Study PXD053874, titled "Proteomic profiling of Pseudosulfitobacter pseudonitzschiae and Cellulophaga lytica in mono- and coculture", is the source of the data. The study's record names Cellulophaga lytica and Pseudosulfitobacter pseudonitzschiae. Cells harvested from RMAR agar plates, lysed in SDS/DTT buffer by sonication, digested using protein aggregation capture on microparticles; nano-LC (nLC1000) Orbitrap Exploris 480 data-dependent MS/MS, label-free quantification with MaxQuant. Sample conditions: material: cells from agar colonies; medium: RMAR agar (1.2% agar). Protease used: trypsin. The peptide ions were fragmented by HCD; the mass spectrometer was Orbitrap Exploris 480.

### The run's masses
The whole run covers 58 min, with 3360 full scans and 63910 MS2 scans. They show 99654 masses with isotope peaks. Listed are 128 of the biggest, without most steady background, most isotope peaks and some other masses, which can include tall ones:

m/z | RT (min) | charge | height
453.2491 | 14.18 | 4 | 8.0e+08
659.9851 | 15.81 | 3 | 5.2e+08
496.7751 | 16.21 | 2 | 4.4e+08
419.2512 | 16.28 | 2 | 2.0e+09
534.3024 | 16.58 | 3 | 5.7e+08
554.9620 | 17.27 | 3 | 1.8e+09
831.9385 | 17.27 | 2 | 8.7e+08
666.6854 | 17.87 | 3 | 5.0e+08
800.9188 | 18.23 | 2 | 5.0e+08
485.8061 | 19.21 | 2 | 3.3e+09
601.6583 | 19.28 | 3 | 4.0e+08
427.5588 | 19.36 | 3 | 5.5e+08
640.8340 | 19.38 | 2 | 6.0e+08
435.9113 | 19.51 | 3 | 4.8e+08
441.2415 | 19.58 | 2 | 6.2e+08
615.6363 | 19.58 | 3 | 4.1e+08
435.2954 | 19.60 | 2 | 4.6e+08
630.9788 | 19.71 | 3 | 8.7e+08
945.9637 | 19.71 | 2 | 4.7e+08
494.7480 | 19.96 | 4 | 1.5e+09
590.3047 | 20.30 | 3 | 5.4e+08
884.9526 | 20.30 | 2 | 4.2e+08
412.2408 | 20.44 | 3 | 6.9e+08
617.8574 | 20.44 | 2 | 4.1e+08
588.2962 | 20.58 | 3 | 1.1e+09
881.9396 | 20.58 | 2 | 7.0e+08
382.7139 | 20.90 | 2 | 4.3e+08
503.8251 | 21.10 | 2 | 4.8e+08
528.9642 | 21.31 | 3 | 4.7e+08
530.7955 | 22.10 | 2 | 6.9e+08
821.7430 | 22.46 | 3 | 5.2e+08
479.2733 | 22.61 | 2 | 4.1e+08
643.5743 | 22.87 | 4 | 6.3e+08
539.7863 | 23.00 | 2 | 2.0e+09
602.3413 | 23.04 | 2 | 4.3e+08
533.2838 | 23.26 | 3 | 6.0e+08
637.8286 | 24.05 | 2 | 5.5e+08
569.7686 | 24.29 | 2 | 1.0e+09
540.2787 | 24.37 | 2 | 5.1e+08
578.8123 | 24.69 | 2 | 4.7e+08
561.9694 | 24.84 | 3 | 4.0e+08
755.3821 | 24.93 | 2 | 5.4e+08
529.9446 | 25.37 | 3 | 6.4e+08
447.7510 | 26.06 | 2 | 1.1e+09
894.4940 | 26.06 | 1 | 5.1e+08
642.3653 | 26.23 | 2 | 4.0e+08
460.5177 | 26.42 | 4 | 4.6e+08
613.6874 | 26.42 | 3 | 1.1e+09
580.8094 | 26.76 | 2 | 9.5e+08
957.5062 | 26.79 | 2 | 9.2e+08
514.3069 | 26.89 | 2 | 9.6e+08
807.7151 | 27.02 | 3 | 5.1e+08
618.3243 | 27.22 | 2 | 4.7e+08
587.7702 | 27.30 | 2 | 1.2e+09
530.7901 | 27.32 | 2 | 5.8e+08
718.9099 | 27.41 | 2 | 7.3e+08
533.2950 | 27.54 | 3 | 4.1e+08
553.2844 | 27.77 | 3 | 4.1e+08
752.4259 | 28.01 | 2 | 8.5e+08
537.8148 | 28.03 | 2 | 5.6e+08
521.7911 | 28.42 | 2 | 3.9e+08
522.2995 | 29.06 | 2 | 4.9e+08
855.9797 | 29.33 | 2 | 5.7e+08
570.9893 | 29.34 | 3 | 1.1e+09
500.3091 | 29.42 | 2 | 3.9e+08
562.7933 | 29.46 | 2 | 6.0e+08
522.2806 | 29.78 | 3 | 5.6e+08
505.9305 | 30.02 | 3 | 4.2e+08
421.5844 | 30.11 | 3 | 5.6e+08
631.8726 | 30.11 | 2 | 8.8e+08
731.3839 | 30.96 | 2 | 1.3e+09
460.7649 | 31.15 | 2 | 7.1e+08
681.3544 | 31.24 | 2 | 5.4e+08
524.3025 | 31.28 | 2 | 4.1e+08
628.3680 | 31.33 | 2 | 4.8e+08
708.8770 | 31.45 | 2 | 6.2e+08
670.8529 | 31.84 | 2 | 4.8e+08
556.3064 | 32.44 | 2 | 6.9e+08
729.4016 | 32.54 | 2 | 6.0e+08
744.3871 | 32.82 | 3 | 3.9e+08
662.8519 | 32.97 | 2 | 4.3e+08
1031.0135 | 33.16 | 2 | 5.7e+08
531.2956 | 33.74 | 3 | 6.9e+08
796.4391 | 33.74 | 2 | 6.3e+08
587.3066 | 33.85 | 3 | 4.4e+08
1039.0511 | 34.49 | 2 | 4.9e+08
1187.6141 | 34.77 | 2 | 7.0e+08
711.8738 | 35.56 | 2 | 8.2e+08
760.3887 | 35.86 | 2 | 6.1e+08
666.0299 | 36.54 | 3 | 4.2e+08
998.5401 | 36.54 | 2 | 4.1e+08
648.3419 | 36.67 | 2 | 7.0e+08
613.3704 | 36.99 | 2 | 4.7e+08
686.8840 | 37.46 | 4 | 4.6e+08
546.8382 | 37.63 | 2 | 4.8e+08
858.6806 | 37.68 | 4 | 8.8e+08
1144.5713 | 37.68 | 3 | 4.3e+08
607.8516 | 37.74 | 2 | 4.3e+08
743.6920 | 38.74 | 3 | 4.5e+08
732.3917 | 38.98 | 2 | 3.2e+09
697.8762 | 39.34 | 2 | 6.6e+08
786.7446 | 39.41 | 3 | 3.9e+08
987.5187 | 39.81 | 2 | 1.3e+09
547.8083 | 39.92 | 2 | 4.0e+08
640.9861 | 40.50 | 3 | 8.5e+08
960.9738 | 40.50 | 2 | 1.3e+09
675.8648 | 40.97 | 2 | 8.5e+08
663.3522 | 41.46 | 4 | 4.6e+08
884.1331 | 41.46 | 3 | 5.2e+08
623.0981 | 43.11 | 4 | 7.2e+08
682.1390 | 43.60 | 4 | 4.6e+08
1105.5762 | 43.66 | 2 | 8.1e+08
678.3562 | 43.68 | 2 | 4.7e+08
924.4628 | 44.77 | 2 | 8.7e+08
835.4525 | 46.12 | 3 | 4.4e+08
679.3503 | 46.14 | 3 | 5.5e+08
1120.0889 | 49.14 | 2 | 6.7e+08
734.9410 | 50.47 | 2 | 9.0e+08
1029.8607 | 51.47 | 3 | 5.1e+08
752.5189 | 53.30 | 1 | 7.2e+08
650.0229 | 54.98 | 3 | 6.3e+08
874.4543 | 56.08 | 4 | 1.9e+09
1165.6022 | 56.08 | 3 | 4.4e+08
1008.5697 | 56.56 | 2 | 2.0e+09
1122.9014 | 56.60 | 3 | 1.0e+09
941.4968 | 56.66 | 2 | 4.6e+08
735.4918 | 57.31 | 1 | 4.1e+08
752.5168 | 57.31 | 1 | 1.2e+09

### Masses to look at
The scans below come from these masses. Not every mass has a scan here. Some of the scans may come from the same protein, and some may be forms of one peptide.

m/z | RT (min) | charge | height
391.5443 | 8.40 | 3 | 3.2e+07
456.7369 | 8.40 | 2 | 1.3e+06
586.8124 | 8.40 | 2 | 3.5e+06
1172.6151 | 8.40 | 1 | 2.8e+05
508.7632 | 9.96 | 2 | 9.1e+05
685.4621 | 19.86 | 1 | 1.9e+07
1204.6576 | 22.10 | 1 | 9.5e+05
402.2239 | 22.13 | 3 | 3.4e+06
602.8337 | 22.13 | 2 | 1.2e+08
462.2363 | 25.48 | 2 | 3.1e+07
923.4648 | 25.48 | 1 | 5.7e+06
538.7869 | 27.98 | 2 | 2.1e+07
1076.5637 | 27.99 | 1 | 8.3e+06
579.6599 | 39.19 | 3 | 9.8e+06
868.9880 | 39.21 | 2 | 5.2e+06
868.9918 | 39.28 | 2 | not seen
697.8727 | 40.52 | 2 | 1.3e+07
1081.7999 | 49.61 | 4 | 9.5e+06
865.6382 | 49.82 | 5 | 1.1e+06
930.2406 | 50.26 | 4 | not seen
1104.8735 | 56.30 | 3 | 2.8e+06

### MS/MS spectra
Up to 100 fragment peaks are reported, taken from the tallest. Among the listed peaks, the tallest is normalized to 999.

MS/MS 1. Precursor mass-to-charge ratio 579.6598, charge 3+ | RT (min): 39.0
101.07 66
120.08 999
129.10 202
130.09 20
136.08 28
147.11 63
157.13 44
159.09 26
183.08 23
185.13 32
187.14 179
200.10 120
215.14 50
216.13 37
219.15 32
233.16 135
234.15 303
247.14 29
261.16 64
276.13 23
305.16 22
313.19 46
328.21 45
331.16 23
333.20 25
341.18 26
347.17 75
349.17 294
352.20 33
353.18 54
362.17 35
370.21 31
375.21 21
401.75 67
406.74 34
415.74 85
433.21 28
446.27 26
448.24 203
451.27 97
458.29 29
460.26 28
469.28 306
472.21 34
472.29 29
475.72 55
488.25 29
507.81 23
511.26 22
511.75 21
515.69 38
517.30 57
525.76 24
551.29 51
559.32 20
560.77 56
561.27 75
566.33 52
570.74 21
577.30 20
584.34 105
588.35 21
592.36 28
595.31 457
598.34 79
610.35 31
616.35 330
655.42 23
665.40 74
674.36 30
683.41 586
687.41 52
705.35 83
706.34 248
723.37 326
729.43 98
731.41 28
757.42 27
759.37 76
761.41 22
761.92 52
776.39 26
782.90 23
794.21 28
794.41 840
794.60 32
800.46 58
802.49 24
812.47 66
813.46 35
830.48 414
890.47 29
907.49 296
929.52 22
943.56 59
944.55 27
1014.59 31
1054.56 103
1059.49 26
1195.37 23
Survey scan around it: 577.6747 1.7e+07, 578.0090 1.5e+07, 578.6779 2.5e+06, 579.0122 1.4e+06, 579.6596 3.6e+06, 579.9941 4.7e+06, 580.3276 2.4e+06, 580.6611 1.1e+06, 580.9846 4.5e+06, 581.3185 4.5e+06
First choice: TIKGPSVFLAQFVDSK
Confidence in the match: 99%
Fragment annotation: 101.07 (imm. Q), 120.08 (imm. F), 129.10 (y1-H2O), 130.09 (y1-NH3), 147.11 (y1), 157.13 (internal-LA-CO), 185.13 (internal-LA), 187.14 (a2), 200.10 (internal-AQ), 215.14 (b2), 216.13 (y2-H2O), 219.15 (internal-VF-CO), 233.16 (internal-FL-CO), 234.15 (y2), 247.14 (internal-VF), 261.16 (internal-FL), 276.13 (internal-QF), 313.19 (internal-LAQ), 331.16 (y3-H2O), 341.18 (internal-GPSV), 347.17 (internal-AQF), 349.17 (y3), 353.18 (y6-H2O++), 362.17 (internal-FVD), 370.21 (internal-KGPS), 375.21 (internal-QFV), 406.74 (b8-H2O++), 415.74 (b8++), 448.24 (y4), 460.26 (internal-FLAQ), 472.29 (b9++), 507.81 (b10++), 566.33 (b6-H2O), 577.30 (y5-H2O), 584.34 (b6), 595.31 (y5), 655.42 (a7), 665.40 (b7-H2O), 683.41 (b7), 705.35 (y6-H2O), 706.34 (y6-NH3), 723.37 (y6), 761.92 (y14++), 776.39 (y7-H2O), 794.41 (y7), 812.47 (b8-H2O), 813.46 (b8-NH3), 830.48 (b8), 890.47 (y8-NH3), 907.49 (y8), 943.56 (b9), 1014.59 (b10), 1054.56 (y9)

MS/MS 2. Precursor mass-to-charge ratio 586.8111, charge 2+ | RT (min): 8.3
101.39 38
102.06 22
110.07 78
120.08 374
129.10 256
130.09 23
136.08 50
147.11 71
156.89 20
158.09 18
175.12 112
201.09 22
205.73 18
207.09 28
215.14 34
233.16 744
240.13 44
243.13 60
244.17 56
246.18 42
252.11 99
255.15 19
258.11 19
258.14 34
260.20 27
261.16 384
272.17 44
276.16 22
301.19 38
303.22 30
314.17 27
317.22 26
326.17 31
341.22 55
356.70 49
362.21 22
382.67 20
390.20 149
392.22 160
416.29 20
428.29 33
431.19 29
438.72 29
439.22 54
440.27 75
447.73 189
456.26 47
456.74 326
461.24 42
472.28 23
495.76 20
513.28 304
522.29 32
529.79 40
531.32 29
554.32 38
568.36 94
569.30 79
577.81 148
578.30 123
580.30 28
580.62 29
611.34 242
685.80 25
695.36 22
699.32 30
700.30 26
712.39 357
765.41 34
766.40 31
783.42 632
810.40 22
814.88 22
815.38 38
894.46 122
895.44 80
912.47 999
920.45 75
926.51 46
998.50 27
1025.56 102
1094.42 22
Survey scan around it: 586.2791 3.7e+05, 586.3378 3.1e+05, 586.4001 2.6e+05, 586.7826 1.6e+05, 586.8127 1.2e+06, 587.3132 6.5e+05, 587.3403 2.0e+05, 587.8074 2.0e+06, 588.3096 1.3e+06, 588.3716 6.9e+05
First choice: FLEATGNHKR
Confidence in the match: 99%
Fragment annotation: 102.06 (imm. E), 110.07 (imm. H), 120.08 (imm. F), 158.09 (y1-NH3), 175.12 (y1), 201.09 (internal-EA), 215.14 (internal-LE-CO), 233.16 (a2), 243.13 (internal-LE), 252.11 (internal-NH), 261.16 (b2), 303.22 (y2), 314.17 (internal-LEA), 356.70 (y6++), 362.21 (a3), 390.20 (b3), 392.22 (y7++), 440.27 (y3), 447.73 (y8-H2O++), 456.74 (y8++), 461.24 (b4), 513.28 (y9++), 554.32 (y4), 577.81 (p-H2O++), 578.30 (p-NH3++), 611.34 (y5), 695.36 (y6-NH3), 712.39 (y6), 765.41 (y7-H2O), 766.40 (y7-NH3), 783.42 (y7), 894.46 (y8-H2O), 895.44 (y8-NH3), 912.47 (y8), 998.50 (b9), 1025.56 (y9)

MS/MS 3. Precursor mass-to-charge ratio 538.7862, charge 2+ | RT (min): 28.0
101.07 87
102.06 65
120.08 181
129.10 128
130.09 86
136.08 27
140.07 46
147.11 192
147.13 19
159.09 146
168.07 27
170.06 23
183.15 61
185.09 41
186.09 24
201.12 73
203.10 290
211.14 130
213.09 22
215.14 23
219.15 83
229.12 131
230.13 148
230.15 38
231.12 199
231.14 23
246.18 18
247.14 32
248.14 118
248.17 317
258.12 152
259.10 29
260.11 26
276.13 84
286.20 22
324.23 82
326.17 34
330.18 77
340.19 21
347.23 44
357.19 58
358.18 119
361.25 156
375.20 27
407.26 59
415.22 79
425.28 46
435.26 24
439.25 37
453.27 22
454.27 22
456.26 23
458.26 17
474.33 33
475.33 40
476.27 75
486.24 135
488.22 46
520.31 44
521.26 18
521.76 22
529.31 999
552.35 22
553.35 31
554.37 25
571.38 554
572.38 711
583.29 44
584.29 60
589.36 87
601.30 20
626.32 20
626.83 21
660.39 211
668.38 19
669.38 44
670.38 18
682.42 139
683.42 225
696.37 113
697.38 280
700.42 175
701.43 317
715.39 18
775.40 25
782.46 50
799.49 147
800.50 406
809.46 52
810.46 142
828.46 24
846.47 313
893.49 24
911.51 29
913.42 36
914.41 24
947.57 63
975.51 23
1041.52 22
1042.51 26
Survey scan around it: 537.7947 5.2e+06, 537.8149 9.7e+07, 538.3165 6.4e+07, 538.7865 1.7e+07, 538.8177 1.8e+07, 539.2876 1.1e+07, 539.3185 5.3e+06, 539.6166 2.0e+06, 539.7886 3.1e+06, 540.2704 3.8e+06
First choice: TEWAIETVK
Confidence in the match: 99%
Fragment annotation: 102.06 (imm. E), 129.10 (y1-H2O), 130.09 (y1-NH3), 147.11 (y1), 159.09 (imm. W), 203.10 (a2), 213.09 (b2-H2O), 230.13 (y4-NH3++), 246.18 (y2), 347.23 (y3), 415.22 (y7-NH3++), 458.26 (y4-H2O), 476.27 (y4), 488.22 (b4), 583.29 (b5-H2O), 589.36 (y5), 601.30 (b5), 660.39 (y6), 828.46 (y7-H2O), 846.47 (y7), 975.51 (y8)
Looks chimeric with: QFVEPLITK [z=2] - 276.13 (b2), 361.25 (y3), 375.20 (b3), 474.33 (y4), 571.38 (y5), 700.42 (y6), 799.49 (y7)

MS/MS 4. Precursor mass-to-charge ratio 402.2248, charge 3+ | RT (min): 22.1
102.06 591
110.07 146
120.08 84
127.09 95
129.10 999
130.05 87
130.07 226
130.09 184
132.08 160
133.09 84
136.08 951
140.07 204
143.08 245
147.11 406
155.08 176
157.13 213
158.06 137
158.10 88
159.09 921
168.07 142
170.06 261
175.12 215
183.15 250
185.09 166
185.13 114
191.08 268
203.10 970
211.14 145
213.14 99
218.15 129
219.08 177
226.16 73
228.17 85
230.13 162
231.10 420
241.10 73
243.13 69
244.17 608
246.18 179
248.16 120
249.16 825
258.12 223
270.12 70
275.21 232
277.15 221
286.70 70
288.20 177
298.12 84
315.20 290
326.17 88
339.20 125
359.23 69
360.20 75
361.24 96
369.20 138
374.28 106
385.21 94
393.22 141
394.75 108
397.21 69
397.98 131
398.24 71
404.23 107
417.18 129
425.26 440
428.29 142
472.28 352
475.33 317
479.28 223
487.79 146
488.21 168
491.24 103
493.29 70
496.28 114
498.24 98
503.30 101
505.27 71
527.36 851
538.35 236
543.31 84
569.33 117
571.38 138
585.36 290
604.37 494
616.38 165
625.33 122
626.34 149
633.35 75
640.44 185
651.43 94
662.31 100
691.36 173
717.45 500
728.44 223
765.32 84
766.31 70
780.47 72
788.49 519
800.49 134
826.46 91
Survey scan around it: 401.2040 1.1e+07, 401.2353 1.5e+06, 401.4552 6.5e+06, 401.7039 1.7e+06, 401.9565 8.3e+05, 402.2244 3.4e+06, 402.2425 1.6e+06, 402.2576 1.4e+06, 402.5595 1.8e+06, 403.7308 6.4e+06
Relative to scan 3, the neutral mass is about 128.09 Da heavier. Recurring here: scan 3's b4 and y1. Moved by the same mass: that scan's y2 to 374.28 (y3 here), y3 to 475.33 (y4 here), y4 to 604.37 (y5 here), y5 to 717.45 (y6 here), y6 to 788.49 (y7 here).
First choice: TEWAIETVKK
Confidence in the match: 99%
Fragment annotation: 102.06 (imm. E), 129.10 (y1-H2O), 130.09 (y1-NH3), 147.11 (y1), 159.09 (imm. W), 203.10 (a2), 231.10 (b2), 275.21 (y2), 359.23 (y6++), 374.28 (y3), 394.75 (y7++), 417.18 (b3), 475.33 (y4), 479.28 (y8-NH3++), 487.79 (y8++), 488.21 (b4), 543.31 (y9-H2O++), 604.37 (y5), 717.45 (y6), 788.49 (y7)
Looks chimeric with: YIVIAPK [z=2] - 244.17 (y2), 277.15 (b2), 315.20 (y3), 428.29 (y4), 527.36 (y5), 640.44 (y6)

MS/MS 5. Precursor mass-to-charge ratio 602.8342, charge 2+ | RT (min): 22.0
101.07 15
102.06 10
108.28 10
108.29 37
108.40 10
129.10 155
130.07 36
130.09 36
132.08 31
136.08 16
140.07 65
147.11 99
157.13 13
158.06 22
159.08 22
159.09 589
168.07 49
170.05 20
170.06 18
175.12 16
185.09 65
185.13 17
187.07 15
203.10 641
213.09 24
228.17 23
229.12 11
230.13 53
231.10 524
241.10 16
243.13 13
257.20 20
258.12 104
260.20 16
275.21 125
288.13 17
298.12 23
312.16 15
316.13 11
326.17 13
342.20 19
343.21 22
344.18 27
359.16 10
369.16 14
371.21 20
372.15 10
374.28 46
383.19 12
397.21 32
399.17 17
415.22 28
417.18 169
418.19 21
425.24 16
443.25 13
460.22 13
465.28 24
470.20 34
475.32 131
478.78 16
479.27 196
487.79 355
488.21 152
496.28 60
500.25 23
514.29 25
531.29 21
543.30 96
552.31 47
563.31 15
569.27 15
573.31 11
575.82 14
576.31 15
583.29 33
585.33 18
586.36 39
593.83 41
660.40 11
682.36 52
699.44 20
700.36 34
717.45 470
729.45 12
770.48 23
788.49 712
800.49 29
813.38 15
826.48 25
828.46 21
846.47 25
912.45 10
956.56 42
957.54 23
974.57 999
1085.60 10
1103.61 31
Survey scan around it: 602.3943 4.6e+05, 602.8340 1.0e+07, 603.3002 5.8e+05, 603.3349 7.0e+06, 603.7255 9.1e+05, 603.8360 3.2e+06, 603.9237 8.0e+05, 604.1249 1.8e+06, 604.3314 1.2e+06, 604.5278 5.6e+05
Same neutral mass as scan 4, at another charge and at about the same time. Recurring here: scan 4's b4, y1, y2, y3, y4, y6, y7 and y8++.
First choice: TEWAIETVKK
Confidence in the match: 99%
Fragment annotation: 102.06 (imm. E), 129.10 (y1-H2O), 130.09 (y1-NH3), 147.11 (y1), 157.13 (internal-AI-CO), 159.09 (imm. W), 185.13 (internal-AI), 203.10 (a2), 213.09 (b2-H2O), 228.17 (internal-VK), 230.13 (internal-WA-CO), 231.10 (b2), 243.13 (internal-IE), 257.20 (y2-H2O), 258.12 (internal-WA), 275.21 (y2), 298.12 (internal-EW-H2O), 316.13 (internal-EW), 326.17 (internal-IET-H2O), 344.18 (internal-IET), 371.21 (internal-WAI), 374.28 (y3), 399.17 (b3-H2O), 415.22 (internal-AIET), 417.18 (b3), 443.25 (internal-IETV), 460.22 (a4), 470.20 (b4-H2O), 475.32 (y4), 478.78 (y8-H2O++), 479.27 (y8-NH3++), 487.79 (y8++), 488.21 (b4), 500.25 (internal-EWAI), 543.30 (y9-H2O++), 552.31 (y9++), 583.29 (b5-H2O), 586.36 (y5-H2O), 593.83 (p-H2O++), 699.44 (y6-H2O), 717.45 (y6), 770.48 (y7-H2O), 788.49 (y7), 813.38 (b7-H2O), 912.45 (b8-H2O), 956.56 (y8-H2O), 957.54 (y8-NH3), 974.57 (y8), 1085.60 (y9-H2O), 1103.61 (y9)

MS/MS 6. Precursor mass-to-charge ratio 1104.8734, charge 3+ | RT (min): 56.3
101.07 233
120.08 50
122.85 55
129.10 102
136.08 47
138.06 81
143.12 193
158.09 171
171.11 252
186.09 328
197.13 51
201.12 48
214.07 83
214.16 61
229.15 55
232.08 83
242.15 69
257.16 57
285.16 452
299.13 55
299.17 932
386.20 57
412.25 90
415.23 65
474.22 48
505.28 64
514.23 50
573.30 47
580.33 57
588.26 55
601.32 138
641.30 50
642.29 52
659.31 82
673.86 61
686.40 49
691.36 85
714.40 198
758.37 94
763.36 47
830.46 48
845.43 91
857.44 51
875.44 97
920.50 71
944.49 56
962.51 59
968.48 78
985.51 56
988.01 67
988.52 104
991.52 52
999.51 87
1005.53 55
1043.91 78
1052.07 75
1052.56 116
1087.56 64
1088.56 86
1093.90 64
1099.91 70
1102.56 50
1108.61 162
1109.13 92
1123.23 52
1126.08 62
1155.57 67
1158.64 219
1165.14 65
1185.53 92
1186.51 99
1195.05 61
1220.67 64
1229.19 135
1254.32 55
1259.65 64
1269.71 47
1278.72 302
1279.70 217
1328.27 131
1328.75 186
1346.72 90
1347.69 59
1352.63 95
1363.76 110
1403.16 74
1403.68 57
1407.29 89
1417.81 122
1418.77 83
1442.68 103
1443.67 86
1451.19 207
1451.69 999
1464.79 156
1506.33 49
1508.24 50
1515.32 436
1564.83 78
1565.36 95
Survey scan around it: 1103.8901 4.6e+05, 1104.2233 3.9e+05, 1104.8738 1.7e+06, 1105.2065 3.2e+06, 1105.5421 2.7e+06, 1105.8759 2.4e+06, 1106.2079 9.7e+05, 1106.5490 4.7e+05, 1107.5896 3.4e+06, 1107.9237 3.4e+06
First choice: GIQIPTWETFLIDLDKAADSQEYC[+71.0371]DELK
Confidence in the match: 30%
Fragment annotation: 101.07 (imm. Q), 120.08 (imm. F), 129.10 (y1-H2O), 136.08 (imm. Y), 143.12 (a2), 171.11 (b2), 299.17 (b3), 412.25 (b4), 962.51 (b17-H2O++), 1155.57 (b10-H2O), 1185.53 (y9), 1442.68 (y24-NH3++), 1451.19 (y24++)

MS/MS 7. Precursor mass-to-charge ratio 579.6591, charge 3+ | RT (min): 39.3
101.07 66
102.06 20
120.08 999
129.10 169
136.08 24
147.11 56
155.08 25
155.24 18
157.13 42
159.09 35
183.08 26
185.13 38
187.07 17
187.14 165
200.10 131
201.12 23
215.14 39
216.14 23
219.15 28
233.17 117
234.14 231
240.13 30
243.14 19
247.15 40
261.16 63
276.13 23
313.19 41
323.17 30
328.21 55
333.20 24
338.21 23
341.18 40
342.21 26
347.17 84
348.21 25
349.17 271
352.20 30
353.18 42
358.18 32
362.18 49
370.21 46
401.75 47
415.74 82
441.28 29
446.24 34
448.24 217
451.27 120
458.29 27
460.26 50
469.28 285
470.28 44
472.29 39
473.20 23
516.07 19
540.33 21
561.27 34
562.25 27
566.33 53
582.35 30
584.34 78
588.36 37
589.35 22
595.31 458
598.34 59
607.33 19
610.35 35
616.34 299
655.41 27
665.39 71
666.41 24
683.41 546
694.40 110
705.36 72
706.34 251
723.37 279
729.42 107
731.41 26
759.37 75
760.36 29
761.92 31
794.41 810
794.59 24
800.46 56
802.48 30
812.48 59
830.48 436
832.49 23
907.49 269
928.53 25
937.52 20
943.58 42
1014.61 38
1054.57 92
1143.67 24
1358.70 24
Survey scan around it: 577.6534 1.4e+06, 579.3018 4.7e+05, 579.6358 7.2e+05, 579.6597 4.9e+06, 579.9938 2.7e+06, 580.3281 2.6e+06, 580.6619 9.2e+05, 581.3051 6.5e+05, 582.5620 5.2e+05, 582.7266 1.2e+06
Same precursor as scan 1 and at about the same time. Recurring here: scan 1's y3, y4, y5, y6, y7, y8, y9 and y14++.
First choice: TIKGPSVFLAQFVDSK
Confidence in the match: 99%
Fragment annotation: 101.07 (imm. Q), 120.08 (imm. F), 129.10 (y1-H2O), 147.11 (y1), 155.08 (internal-GP), 157.13 (internal-LA-CO), 185.13 (internal-LA), 187.14 (a2), 200.10 (internal-AQ), 215.14 (b2), 216.14 (y2-H2O), 219.15 (internal-VF-CO), 233.17 (internal-FL-CO), 234.14 (y2), 247.15 (internal-VF), 261.16 (internal-FL), 276.13 (internal-QF), 313.19 (internal-LAQ), 333.20 (b7-H2O++), 341.18 (internal-GPSV), 342.21 (b7++), 347.17 (internal-AQF), 349.17 (y3), 353.18 (y6-H2O++), 370.21 (internal-KGPS), 415.74 (b8++), 446.24 (internal-AQFV), 448.24 (y4), 460.26 (internal-FLAQ), 472.29 (b9++), 566.33 (b6-H2O), 584.34 (b6), 595.31 (y5), 655.41 (a7), 665.39 (b7-H2O), 683.41 (b7), 705.36 (y6-H2O), 706.34 (y6-NH3), 723.37 (y6), 761.92 (y14++), 794.41 (y7), 812.48 (b8-H2O), 830.48 (b8), 907.49 (y8), 943.58 (b9), 1014.61 (b10), 1054.57 (y9)

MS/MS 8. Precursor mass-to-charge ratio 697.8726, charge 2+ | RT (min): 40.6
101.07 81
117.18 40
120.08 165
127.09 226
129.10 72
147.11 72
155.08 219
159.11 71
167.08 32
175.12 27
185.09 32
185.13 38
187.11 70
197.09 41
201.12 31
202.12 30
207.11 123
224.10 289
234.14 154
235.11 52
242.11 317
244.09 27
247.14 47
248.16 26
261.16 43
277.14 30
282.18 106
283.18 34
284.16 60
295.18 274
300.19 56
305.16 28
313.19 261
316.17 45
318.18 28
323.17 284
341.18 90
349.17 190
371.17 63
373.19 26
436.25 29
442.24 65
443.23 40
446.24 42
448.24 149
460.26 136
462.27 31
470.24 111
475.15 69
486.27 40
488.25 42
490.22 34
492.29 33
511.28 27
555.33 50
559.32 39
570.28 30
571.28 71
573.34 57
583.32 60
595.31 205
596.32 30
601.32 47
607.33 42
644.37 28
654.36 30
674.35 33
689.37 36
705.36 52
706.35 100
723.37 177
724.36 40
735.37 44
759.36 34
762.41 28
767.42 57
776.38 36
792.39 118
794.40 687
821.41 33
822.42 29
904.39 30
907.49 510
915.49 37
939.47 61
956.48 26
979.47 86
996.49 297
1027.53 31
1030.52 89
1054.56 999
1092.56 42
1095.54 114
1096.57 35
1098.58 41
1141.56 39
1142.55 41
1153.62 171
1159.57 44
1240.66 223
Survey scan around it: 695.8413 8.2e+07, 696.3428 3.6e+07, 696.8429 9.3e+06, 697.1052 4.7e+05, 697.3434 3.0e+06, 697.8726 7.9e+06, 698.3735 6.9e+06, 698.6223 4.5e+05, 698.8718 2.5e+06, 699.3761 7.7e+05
Against scan 7, the neutral mass is about 342.22 Da lighter. The peaks in common include scan 7's y2, y3, y4, y5, y6, y7, y8 and y9. Moved by the same mass: scan 7's b6 to 242.11 (b3 here), b7 to 341.18 (b4 here), b8 to 488.25 (b5 here).
First choice: GPSVFLAQFVDSK
Confidence in the match: 99%
Fragment annotation: 101.07 (imm. Q), 120.08 (imm. F), 127.09 (a2), 129.10 (y1-H2O), 147.11 (y1), 155.08 (b2), 167.08 (internal-PS-H2O), 185.09 (internal-PS), 185.13 (internal-LA), 224.10 (b3-H2O), 234.14 (y2), 242.11 (b3), 247.14 (internal-VF), 261.16 (internal-FL), 284.16 (internal-PSV), 313.19 (a4), 323.17 (b4-H2O), 341.18 (b4), 349.17 (y3), 446.24 (internal-AQFV), 448.24 (y4), 460.26 (a5), 470.24 (b5-H2O), 488.25 (b5), 583.32 (b6-H2O), 595.31 (y5), 654.36 (b7-H2O), 705.36 (y6-H2O), 723.37 (y6), 794.40 (y7), 907.49 (y8), 1054.56 (y9), 1153.62 (y10), 1240.66 (y11)
Looks chimeric with: VSLVGFGSWSVTR [z=2] - 175.12 (y1), 187.11 (b2), 300.19 (b3), 462.27 (y4), 939.47 (y8), 996.49 (y9)

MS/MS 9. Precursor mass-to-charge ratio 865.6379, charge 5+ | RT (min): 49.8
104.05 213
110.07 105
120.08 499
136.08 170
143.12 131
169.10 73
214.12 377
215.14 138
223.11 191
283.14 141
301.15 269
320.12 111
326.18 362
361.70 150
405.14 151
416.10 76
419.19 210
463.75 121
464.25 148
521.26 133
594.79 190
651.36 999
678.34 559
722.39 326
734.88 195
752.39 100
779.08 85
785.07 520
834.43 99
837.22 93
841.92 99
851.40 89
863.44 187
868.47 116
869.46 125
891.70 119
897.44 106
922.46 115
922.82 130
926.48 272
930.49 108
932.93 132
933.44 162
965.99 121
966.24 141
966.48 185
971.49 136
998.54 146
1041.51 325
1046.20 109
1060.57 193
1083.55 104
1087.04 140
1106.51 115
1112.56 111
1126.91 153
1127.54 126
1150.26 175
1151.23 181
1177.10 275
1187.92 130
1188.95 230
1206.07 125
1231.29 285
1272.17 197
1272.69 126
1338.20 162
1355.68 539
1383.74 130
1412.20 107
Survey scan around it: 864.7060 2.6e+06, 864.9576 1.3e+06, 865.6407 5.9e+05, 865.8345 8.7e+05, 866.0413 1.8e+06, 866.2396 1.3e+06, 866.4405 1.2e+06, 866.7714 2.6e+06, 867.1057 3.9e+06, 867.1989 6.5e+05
First choice: VNSYGLEIAELSTHLQGQLVAVHPAYDVMFDGFAPEHLR
Confidence in the match: 90%
Fragment annotation: 104.05 (imm. M), 110.07 (imm. H), 120.08 (imm. F), 136.08 (imm. Y), 169.10 (internal-PA), 214.12 (b2), 283.14 (b3-H2O), 301.15 (b3), 320.12 (internal-FDG), 326.18 (y5++), 361.70 (y6++), 463.75 (y8++), 521.26 (y9++), 594.79 (y10++), 651.36 (y5), 722.39 (y6), 869.46 (y7), 926.48 (y8), 932.93 (y16++), 1041.51 (y9), 1046.20 (b29+++), 1083.55 (y29+++), 1112.56 (b21++), 1127.54 (y20-NH3++), 1150.26 (y31+++), 1187.92 (y32+++)

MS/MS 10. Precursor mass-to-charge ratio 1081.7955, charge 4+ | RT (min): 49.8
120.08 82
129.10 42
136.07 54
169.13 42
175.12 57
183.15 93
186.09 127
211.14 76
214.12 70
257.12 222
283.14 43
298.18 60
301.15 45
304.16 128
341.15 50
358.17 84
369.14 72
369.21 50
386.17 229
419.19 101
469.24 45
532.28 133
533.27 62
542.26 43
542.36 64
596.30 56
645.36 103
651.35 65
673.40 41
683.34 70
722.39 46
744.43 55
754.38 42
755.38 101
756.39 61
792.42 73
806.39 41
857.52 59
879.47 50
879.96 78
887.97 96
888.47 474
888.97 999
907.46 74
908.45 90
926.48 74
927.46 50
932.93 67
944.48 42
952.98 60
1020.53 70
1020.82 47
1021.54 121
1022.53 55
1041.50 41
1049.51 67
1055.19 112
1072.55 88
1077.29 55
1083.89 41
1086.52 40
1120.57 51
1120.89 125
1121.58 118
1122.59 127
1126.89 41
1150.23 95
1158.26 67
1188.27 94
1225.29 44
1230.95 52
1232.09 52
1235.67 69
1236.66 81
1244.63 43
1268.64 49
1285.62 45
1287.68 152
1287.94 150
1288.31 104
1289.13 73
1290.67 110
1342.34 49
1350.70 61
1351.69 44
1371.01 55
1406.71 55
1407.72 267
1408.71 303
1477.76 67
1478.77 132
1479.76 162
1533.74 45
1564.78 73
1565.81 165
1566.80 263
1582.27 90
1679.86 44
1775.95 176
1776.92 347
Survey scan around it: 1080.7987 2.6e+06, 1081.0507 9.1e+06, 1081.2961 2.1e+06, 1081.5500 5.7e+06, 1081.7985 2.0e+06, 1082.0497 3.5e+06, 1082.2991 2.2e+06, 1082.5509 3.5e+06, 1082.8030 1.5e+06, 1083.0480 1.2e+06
The same neutral mass as scan 9, in a different charge state and at about the same time. Shared peaks include that scan's b2, b3, y5, y6, y8, y9 and y16++.
First choice: VNSYGLEIAELSTHLQGQLVAVHPAYDVMFDGFAPEHLR
Confidence in the match: 90%
Fragment annotation: 120.08 (imm. F), 136.07 (imm. Y), 175.12 (y1), 214.12 (b2), 283.14 (b3-H2O), 301.15 (b3), 651.35 (y5), 722.39 (y6), 926.48 (y8), 932.93 (y16++), 1041.50 (y9), 1077.29 (p-H2O++++), 1086.52 (y19++), 1150.23 (y31+++), 1225.29 (b34+++), 1230.95 (y33+++), 1268.64 (y34+++), 1371.01 (y37+++), 1533.74 (y13)
Looks chimeric with: ANAEPISAGDLTLDFILDER [z=2] - 186.09 (b2), 257.12 (b3), 304.16 (y2), 386.17 (b4), 419.19 (y3), 596.30 (b6), 645.36 (y5), 754.38 (b8), 792.42 (y6), 1020.53 (y8), 1121.58 (y9), 1406.71 (y12), 1477.76 (y13), 1564.78 (y14)

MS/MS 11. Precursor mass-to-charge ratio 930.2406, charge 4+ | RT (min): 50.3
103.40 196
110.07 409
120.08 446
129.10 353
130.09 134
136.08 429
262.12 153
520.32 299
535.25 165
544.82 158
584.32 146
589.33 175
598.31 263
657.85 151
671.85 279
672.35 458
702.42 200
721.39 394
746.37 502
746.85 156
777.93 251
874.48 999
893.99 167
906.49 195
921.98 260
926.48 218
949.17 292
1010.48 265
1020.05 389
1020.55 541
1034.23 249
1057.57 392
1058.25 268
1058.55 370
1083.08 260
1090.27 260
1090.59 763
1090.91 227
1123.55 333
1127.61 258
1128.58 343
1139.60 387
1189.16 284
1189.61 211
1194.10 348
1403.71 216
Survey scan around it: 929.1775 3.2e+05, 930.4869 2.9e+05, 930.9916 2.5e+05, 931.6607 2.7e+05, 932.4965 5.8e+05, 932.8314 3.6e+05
First choice: RVNILYDPSHFVLQQLDYIAFIDHYHPYIK
Confidence in the match: 90%
Fragment annotation: 110.07 (imm. H), 120.08 (imm. F), 129.10 (y1-H2O), 130.09 (y1-NH3), 136.08 (imm. Y), 520.32 (y4), 535.25 (internal-HYHP), 598.31 (b10++), 671.85 (b11++), 672.35 (b11++ isotope), 721.39 (b12++), 777.93 (b13++), 874.48 (b7), 1020.05 (b17++), 1020.55 (b17++ isotope), 1058.55 (b9), 1403.71 (y11)

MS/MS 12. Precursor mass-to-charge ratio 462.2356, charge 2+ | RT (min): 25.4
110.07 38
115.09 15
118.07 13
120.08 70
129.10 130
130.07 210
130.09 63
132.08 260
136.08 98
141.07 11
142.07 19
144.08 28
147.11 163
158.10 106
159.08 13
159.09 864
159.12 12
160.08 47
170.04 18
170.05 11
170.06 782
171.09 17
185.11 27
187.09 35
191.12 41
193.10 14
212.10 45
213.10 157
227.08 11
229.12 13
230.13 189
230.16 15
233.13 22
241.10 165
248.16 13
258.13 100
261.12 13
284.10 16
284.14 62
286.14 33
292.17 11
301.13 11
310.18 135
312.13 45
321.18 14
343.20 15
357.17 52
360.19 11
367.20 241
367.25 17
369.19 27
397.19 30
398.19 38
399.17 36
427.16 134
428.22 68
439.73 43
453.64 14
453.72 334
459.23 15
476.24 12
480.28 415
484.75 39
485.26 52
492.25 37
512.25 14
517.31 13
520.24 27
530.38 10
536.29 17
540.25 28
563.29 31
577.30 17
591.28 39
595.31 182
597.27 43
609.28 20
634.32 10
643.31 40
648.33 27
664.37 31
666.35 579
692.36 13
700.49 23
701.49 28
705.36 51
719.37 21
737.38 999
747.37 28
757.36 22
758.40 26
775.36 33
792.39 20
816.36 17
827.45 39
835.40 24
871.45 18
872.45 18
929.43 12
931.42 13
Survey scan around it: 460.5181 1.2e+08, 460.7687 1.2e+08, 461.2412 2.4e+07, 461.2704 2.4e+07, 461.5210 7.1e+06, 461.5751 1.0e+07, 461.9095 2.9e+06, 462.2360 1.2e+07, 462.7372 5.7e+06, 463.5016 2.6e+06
First choice: WAADLGYK
Confidence in the match: 99%
Fragment annotation: 129.10 (y1-H2O), 130.09 (y1-NH3), 136.08 (imm. Y), 147.11 (y1), 159.09 (imm. W), 229.12 (internal-DL), 230.13 (a2), 258.13 (b2), 286.14 (internal-DLG), 292.17 (y2-H2O), 310.18 (y2), 357.17 (internal-ADLG), 360.19 (y7-H2O++), 367.20 (y3), 369.19 (y7++), 453.72 (p-NH3++), 480.28 (y4), 577.30 (y5-H2O), 595.31 (y5), 648.33 (y6-H2O), 666.35 (y6), 719.37 (y7-H2O), 737.38 (y7)

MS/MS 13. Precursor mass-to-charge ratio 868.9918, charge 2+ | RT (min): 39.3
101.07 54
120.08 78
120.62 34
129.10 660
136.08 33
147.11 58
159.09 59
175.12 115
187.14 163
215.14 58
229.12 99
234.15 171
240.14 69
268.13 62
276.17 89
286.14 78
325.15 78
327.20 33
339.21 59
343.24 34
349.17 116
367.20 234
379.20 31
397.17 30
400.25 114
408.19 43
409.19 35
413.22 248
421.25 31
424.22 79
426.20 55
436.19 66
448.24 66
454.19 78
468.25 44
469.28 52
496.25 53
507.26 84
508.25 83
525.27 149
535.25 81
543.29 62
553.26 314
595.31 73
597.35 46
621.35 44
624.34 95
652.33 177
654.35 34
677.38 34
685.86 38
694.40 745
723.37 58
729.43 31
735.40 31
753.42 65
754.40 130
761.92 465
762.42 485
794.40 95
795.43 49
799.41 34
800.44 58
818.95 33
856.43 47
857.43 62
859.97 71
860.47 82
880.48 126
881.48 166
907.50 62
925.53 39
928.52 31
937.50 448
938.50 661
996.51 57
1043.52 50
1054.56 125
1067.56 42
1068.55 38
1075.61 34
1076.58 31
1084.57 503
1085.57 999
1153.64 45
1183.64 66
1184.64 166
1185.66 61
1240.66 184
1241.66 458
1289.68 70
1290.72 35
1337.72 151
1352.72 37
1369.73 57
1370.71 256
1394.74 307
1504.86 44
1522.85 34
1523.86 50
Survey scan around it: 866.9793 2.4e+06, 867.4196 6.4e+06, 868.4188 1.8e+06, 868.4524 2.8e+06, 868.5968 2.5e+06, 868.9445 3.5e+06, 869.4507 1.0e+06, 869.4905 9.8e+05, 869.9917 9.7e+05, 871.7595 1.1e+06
Same neutral mass as scan 1, in a different charge state and at about the same time. Recurring here: scan 1's y3, y4, y5, y6, y7, y8, y9 and y14++.
First choice: TIKGPSVFLAQFVDSK
Confidence in the match: 90%
Fragment annotation: 101.07 (imm. Q), 120.08 (imm. F), 129.10 (y1-H2O), 147.11 (y1), 187.14 (a2), 215.14 (b2), 234.15 (y2), 343.24 (b3), 349.17 (y3), 400.25 (b4), 448.24 (y4), 595.31 (y5), 723.37 (y6), 753.42 (y14-NH3++), 761.92 (y14++), 762.42 (y14++ isotope), 794.40 (y7), 859.97 (p-H2O++), 860.47 (p-NH3++), 907.50 (y8), 1054.56 (y9), 1153.64 (y10), 1240.66 (y11), 1337.72 (y12), 1394.74 (y13), 1522.85 (y14), 1523.86 (y14 isotope)

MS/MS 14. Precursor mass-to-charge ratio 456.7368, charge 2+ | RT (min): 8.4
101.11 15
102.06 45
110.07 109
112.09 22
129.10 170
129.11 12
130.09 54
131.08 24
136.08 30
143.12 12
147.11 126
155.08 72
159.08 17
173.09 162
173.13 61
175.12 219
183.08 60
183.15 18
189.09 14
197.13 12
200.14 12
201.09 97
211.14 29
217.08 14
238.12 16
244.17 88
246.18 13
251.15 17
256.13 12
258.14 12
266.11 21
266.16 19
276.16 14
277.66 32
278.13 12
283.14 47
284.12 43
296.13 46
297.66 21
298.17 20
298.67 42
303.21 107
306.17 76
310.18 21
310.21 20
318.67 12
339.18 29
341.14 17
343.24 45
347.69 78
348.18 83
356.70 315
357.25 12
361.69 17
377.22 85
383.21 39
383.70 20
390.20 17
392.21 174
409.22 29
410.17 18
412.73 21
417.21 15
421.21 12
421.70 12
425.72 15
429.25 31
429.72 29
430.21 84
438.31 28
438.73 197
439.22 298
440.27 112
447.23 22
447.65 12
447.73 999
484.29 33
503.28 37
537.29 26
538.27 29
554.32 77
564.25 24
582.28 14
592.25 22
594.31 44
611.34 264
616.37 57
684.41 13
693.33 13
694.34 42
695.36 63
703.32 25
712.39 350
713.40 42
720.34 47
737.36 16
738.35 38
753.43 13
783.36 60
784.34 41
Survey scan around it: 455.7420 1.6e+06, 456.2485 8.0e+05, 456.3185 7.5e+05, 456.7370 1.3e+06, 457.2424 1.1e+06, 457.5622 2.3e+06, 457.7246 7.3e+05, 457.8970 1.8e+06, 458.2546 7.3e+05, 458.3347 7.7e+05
Against scan 2, the neutral mass is about 260.15 Da lighter. The two peak together, so the shorter may have broken off the longer in the ion source. The peaks in common include that scan's y1, y2, y3, y4, y5, y6, y6++ and y7++. Moved by the same mass: that scan's b4 to 201.09 (b2 here), b9 to 738.35 (b7 here).
First choice: EATGNHKR
Confidence in the match: 99%
Fragment annotation: 101.11 (imm. K), 102.06 (a1), 110.07 (imm. H), 112.09 (imm. R-NH3), 129.11 (imm. R), 131.08 (internal-TG-CO), 159.08 (internal-TG), 173.09 (a2), 175.12 (y1), 183.08 (b2-H2O), 201.09 (b2), 266.16 (internal-HK), 277.66 (y4++), 284.12 (b3-H2O), 297.66 (y5-NH3++), 303.21 (y2), 306.17 (y5++), 341.14 (b4-H2O), 347.69 (y6-H2O++), 348.18 (y6-NH3++), 356.70 (y6++), 383.21 (y7-H2O++), 383.70 (y7-NH3++), 392.21 (y7++), 440.27 (y3), 447.73 (p-H2O++), 537.29 (y4-NH3), 554.32 (y4), 592.25 (b6-H2O), 594.31 (y5-NH3), 611.34 (y5), 695.36 (y6-NH3), 712.39 (y6), 720.34 (b7-H2O), 738.35 (b7)

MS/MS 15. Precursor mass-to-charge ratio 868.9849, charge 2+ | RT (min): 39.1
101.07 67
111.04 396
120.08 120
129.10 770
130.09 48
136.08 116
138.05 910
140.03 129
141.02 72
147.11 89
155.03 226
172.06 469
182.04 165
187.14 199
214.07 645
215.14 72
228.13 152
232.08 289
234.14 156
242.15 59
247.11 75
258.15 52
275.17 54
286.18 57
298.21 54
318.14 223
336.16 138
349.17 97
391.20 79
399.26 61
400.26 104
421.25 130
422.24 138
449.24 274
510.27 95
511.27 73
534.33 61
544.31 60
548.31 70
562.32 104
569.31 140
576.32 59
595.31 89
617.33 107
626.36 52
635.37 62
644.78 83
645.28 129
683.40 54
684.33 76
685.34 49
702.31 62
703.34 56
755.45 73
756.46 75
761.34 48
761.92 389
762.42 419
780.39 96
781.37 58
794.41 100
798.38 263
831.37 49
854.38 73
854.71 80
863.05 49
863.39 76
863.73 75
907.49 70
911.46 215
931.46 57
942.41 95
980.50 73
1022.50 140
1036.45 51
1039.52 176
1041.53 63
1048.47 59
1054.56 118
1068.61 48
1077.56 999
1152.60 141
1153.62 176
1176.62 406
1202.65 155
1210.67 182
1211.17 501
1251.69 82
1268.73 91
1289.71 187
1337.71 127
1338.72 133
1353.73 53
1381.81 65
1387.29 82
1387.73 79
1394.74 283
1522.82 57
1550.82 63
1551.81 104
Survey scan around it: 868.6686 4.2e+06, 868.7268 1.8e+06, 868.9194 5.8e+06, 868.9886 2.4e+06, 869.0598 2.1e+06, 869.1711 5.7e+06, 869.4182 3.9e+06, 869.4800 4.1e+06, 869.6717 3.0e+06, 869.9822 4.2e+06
Same neutral mass as scan 7, at another charge and at about the same time. The peaks in common include scan 7's y1, y2, y3, y5, y7, y8, y9 and y14++.
First choice: TIKGPSVFLAQFVDSK
Confidence in the match: 99%
Fragment annotation: 101.07 (imm. Q), 120.08 (imm. F), 129.10 (y1-H2O), 130.09 (y1-NH3), 147.11 (y1), 187.14 (a2), 215.14 (b2), 234.14 (y2), 349.17 (y3), 400.26 (b4), 595.31 (y5), 683.40 (b7), 761.92 (y14++), 762.42 (y14++ isotope), 794.41 (y7), 907.49 (y8), 1054.56 (y9), 1153.62 (y10), 1289.71 (b12), 1337.71 (y12), 1338.72 (y12 isotope), 1394.74 (y13), 1522.82 (y14)

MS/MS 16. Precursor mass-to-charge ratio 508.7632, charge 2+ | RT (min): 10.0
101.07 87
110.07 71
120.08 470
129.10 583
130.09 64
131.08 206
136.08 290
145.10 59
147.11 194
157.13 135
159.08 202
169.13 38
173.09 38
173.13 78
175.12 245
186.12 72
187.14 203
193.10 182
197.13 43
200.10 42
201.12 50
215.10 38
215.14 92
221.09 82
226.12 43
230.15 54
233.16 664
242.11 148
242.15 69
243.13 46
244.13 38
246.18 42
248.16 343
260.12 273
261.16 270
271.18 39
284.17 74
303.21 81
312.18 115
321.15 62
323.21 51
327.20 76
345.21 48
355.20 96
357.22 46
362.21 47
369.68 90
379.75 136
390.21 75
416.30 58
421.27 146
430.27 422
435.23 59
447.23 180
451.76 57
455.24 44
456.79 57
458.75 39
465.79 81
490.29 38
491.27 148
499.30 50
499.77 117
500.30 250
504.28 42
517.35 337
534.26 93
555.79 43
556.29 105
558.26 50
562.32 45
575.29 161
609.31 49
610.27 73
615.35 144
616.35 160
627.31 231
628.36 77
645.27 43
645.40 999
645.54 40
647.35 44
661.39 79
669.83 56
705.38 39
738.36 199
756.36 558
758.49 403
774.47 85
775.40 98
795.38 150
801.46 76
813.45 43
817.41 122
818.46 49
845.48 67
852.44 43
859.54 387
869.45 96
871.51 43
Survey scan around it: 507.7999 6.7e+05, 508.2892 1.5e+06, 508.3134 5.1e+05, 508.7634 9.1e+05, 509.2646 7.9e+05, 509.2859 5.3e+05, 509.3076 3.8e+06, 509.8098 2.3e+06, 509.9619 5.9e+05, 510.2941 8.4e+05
Compared with scan 2, this peptide measures about 156.10 Da lighter. The peaks in common include that scan's b2 and b3. Moved by the same mass: scan 2's y3 to 284.17 (y2 here), y5 to 455.24 (y4 here), y6 to 556.29 (y5 here), y7 to 627.31 (y6 here), y8 to 756.36 (y7 here).
First choice: FLEATGNHK
Confidence in the match: 99%
Fragment annotation: 110.07 (imm. H), 120.08 (imm. F), 129.10 (y1-H2O), 130.09 (y1-NH3), 147.11 (y1), 233.16 (a2), 261.16 (b2), 284.17 (y2), 362.21 (a3), 369.68 (y7-H2O++), 390.21 (b3), 435.23 (y8++), 455.24 (y4), 556.29 (y5), 609.31 (y6-H2O), 627.31 (y6), 738.36 (y7-H2O), 756.36 (y7), 869.45 (y8)
Looks chimeric with: SATIQTIRK [z=2] - 159.08 (b2), 260.12 (b3), 303.21 (y2), 416.30 (y3), 517.35 (y4), 645.40 (y5), 758.49 (y6), 859.54 (y7)

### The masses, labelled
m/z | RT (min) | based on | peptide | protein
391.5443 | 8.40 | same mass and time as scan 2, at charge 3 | FLEATGNHKR | Xylose isomerase domain-containing protein TIM barrel (F0RAT1)
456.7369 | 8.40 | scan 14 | EATGNHKR | Xylose isomerase domain-containing protein TIM barrel (F0RAT1)
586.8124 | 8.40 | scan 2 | FLEATGNHKR | Xylose isomerase domain-containing protein TIM barrel (F0RAT1)
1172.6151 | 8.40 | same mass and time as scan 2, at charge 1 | FLEATGNHKR | Xylose isomerase domain-containing protein TIM barrel (F0RAT1)
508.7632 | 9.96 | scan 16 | FLEATGNHK | Xylose isomerase domain-containing protein TIM barrel (F0RAT1)
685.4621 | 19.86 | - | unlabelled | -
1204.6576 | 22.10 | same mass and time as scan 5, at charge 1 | TEWAIETVKK | Xylose isomerase domain-containing protein TIM barrel (F0RAT1)
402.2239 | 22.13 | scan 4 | TEWAIETVKK | Xylose isomerase domain-containing protein TIM barrel (F0RAT1)
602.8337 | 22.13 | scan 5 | TEWAIETVKK | Xylose isomerase domain-containing protein TIM barrel (F0RAT1)
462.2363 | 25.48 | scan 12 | WAADLGYK | Xylose isomerase domain-containing protein TIM barrel (F0RAT1)
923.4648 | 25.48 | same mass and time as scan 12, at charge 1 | WAADLGYK | Xylose isomerase domain-containing protein TIM barrel (F0RAT1)
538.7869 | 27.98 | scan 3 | TEWAIETVK | Xylose isomerase domain-containing protein TIM barrel (F0RAT1)
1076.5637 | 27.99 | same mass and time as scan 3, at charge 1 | TEWAIETVK | Xylose isomerase domain-containing protein TIM barrel (F0RAT1)
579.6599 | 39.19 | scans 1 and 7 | TIKGPSVFLAQFVDSK | Xylose isomerase domain-containing protein TIM barrel (F0RAT1)
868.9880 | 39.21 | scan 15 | TIKGPSVFLAQFVDSK | Xylose isomerase domain-containing protein TIM barrel (F0RAT1)
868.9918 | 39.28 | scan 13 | TIKGPSVFLAQFVDSK | Xylose isomerase domain-containing protein TIM barrel (F0RAT1)
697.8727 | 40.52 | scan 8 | GPSVFLAQFVDSK | Xylose isomerase domain-containing protein TIM barrel (F0RAT1)
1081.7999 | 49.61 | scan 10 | VNSYGLEIAELSTHLQGQLVAVHPAYDVMFDGFAPEHLR | Xylose isomerase domain-containing protein TIM barrel (F0RAT1)
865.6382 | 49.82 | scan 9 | VNSYGLEIAELSTHLQGQLVAVHPAYDVMFDGFAPEHLR | Xylose isomerase domain-containing protein TIM barrel (F0RAT1)
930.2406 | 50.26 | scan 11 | RVNILYDPSHFVLQQLDYIAFIDHYHPYIK | Xylose isomerase domain-containing protein TIM barrel (F0RAT1)
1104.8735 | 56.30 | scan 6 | GIQIPTWETFLIDLDKAADSQEYC[+71.0371]DELK (only a guess) | Xylose isomerase domain-containing protein TIM barrel (F0RAT1), if the peptide is right

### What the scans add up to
- Scans 1, 2, 3, 4, 5, 7, 8, 9, 10, 11, 12, 13, 14, 15 and 16: 10 peptides of Xylose isomerase domain-containing protein TIM barrel (Celly_1663, F0RAT1). These scans cover residues 3-18, 30-37, 68-106, 113-122 and 202-240 of its 350 residues. Scan 6 may belong here too.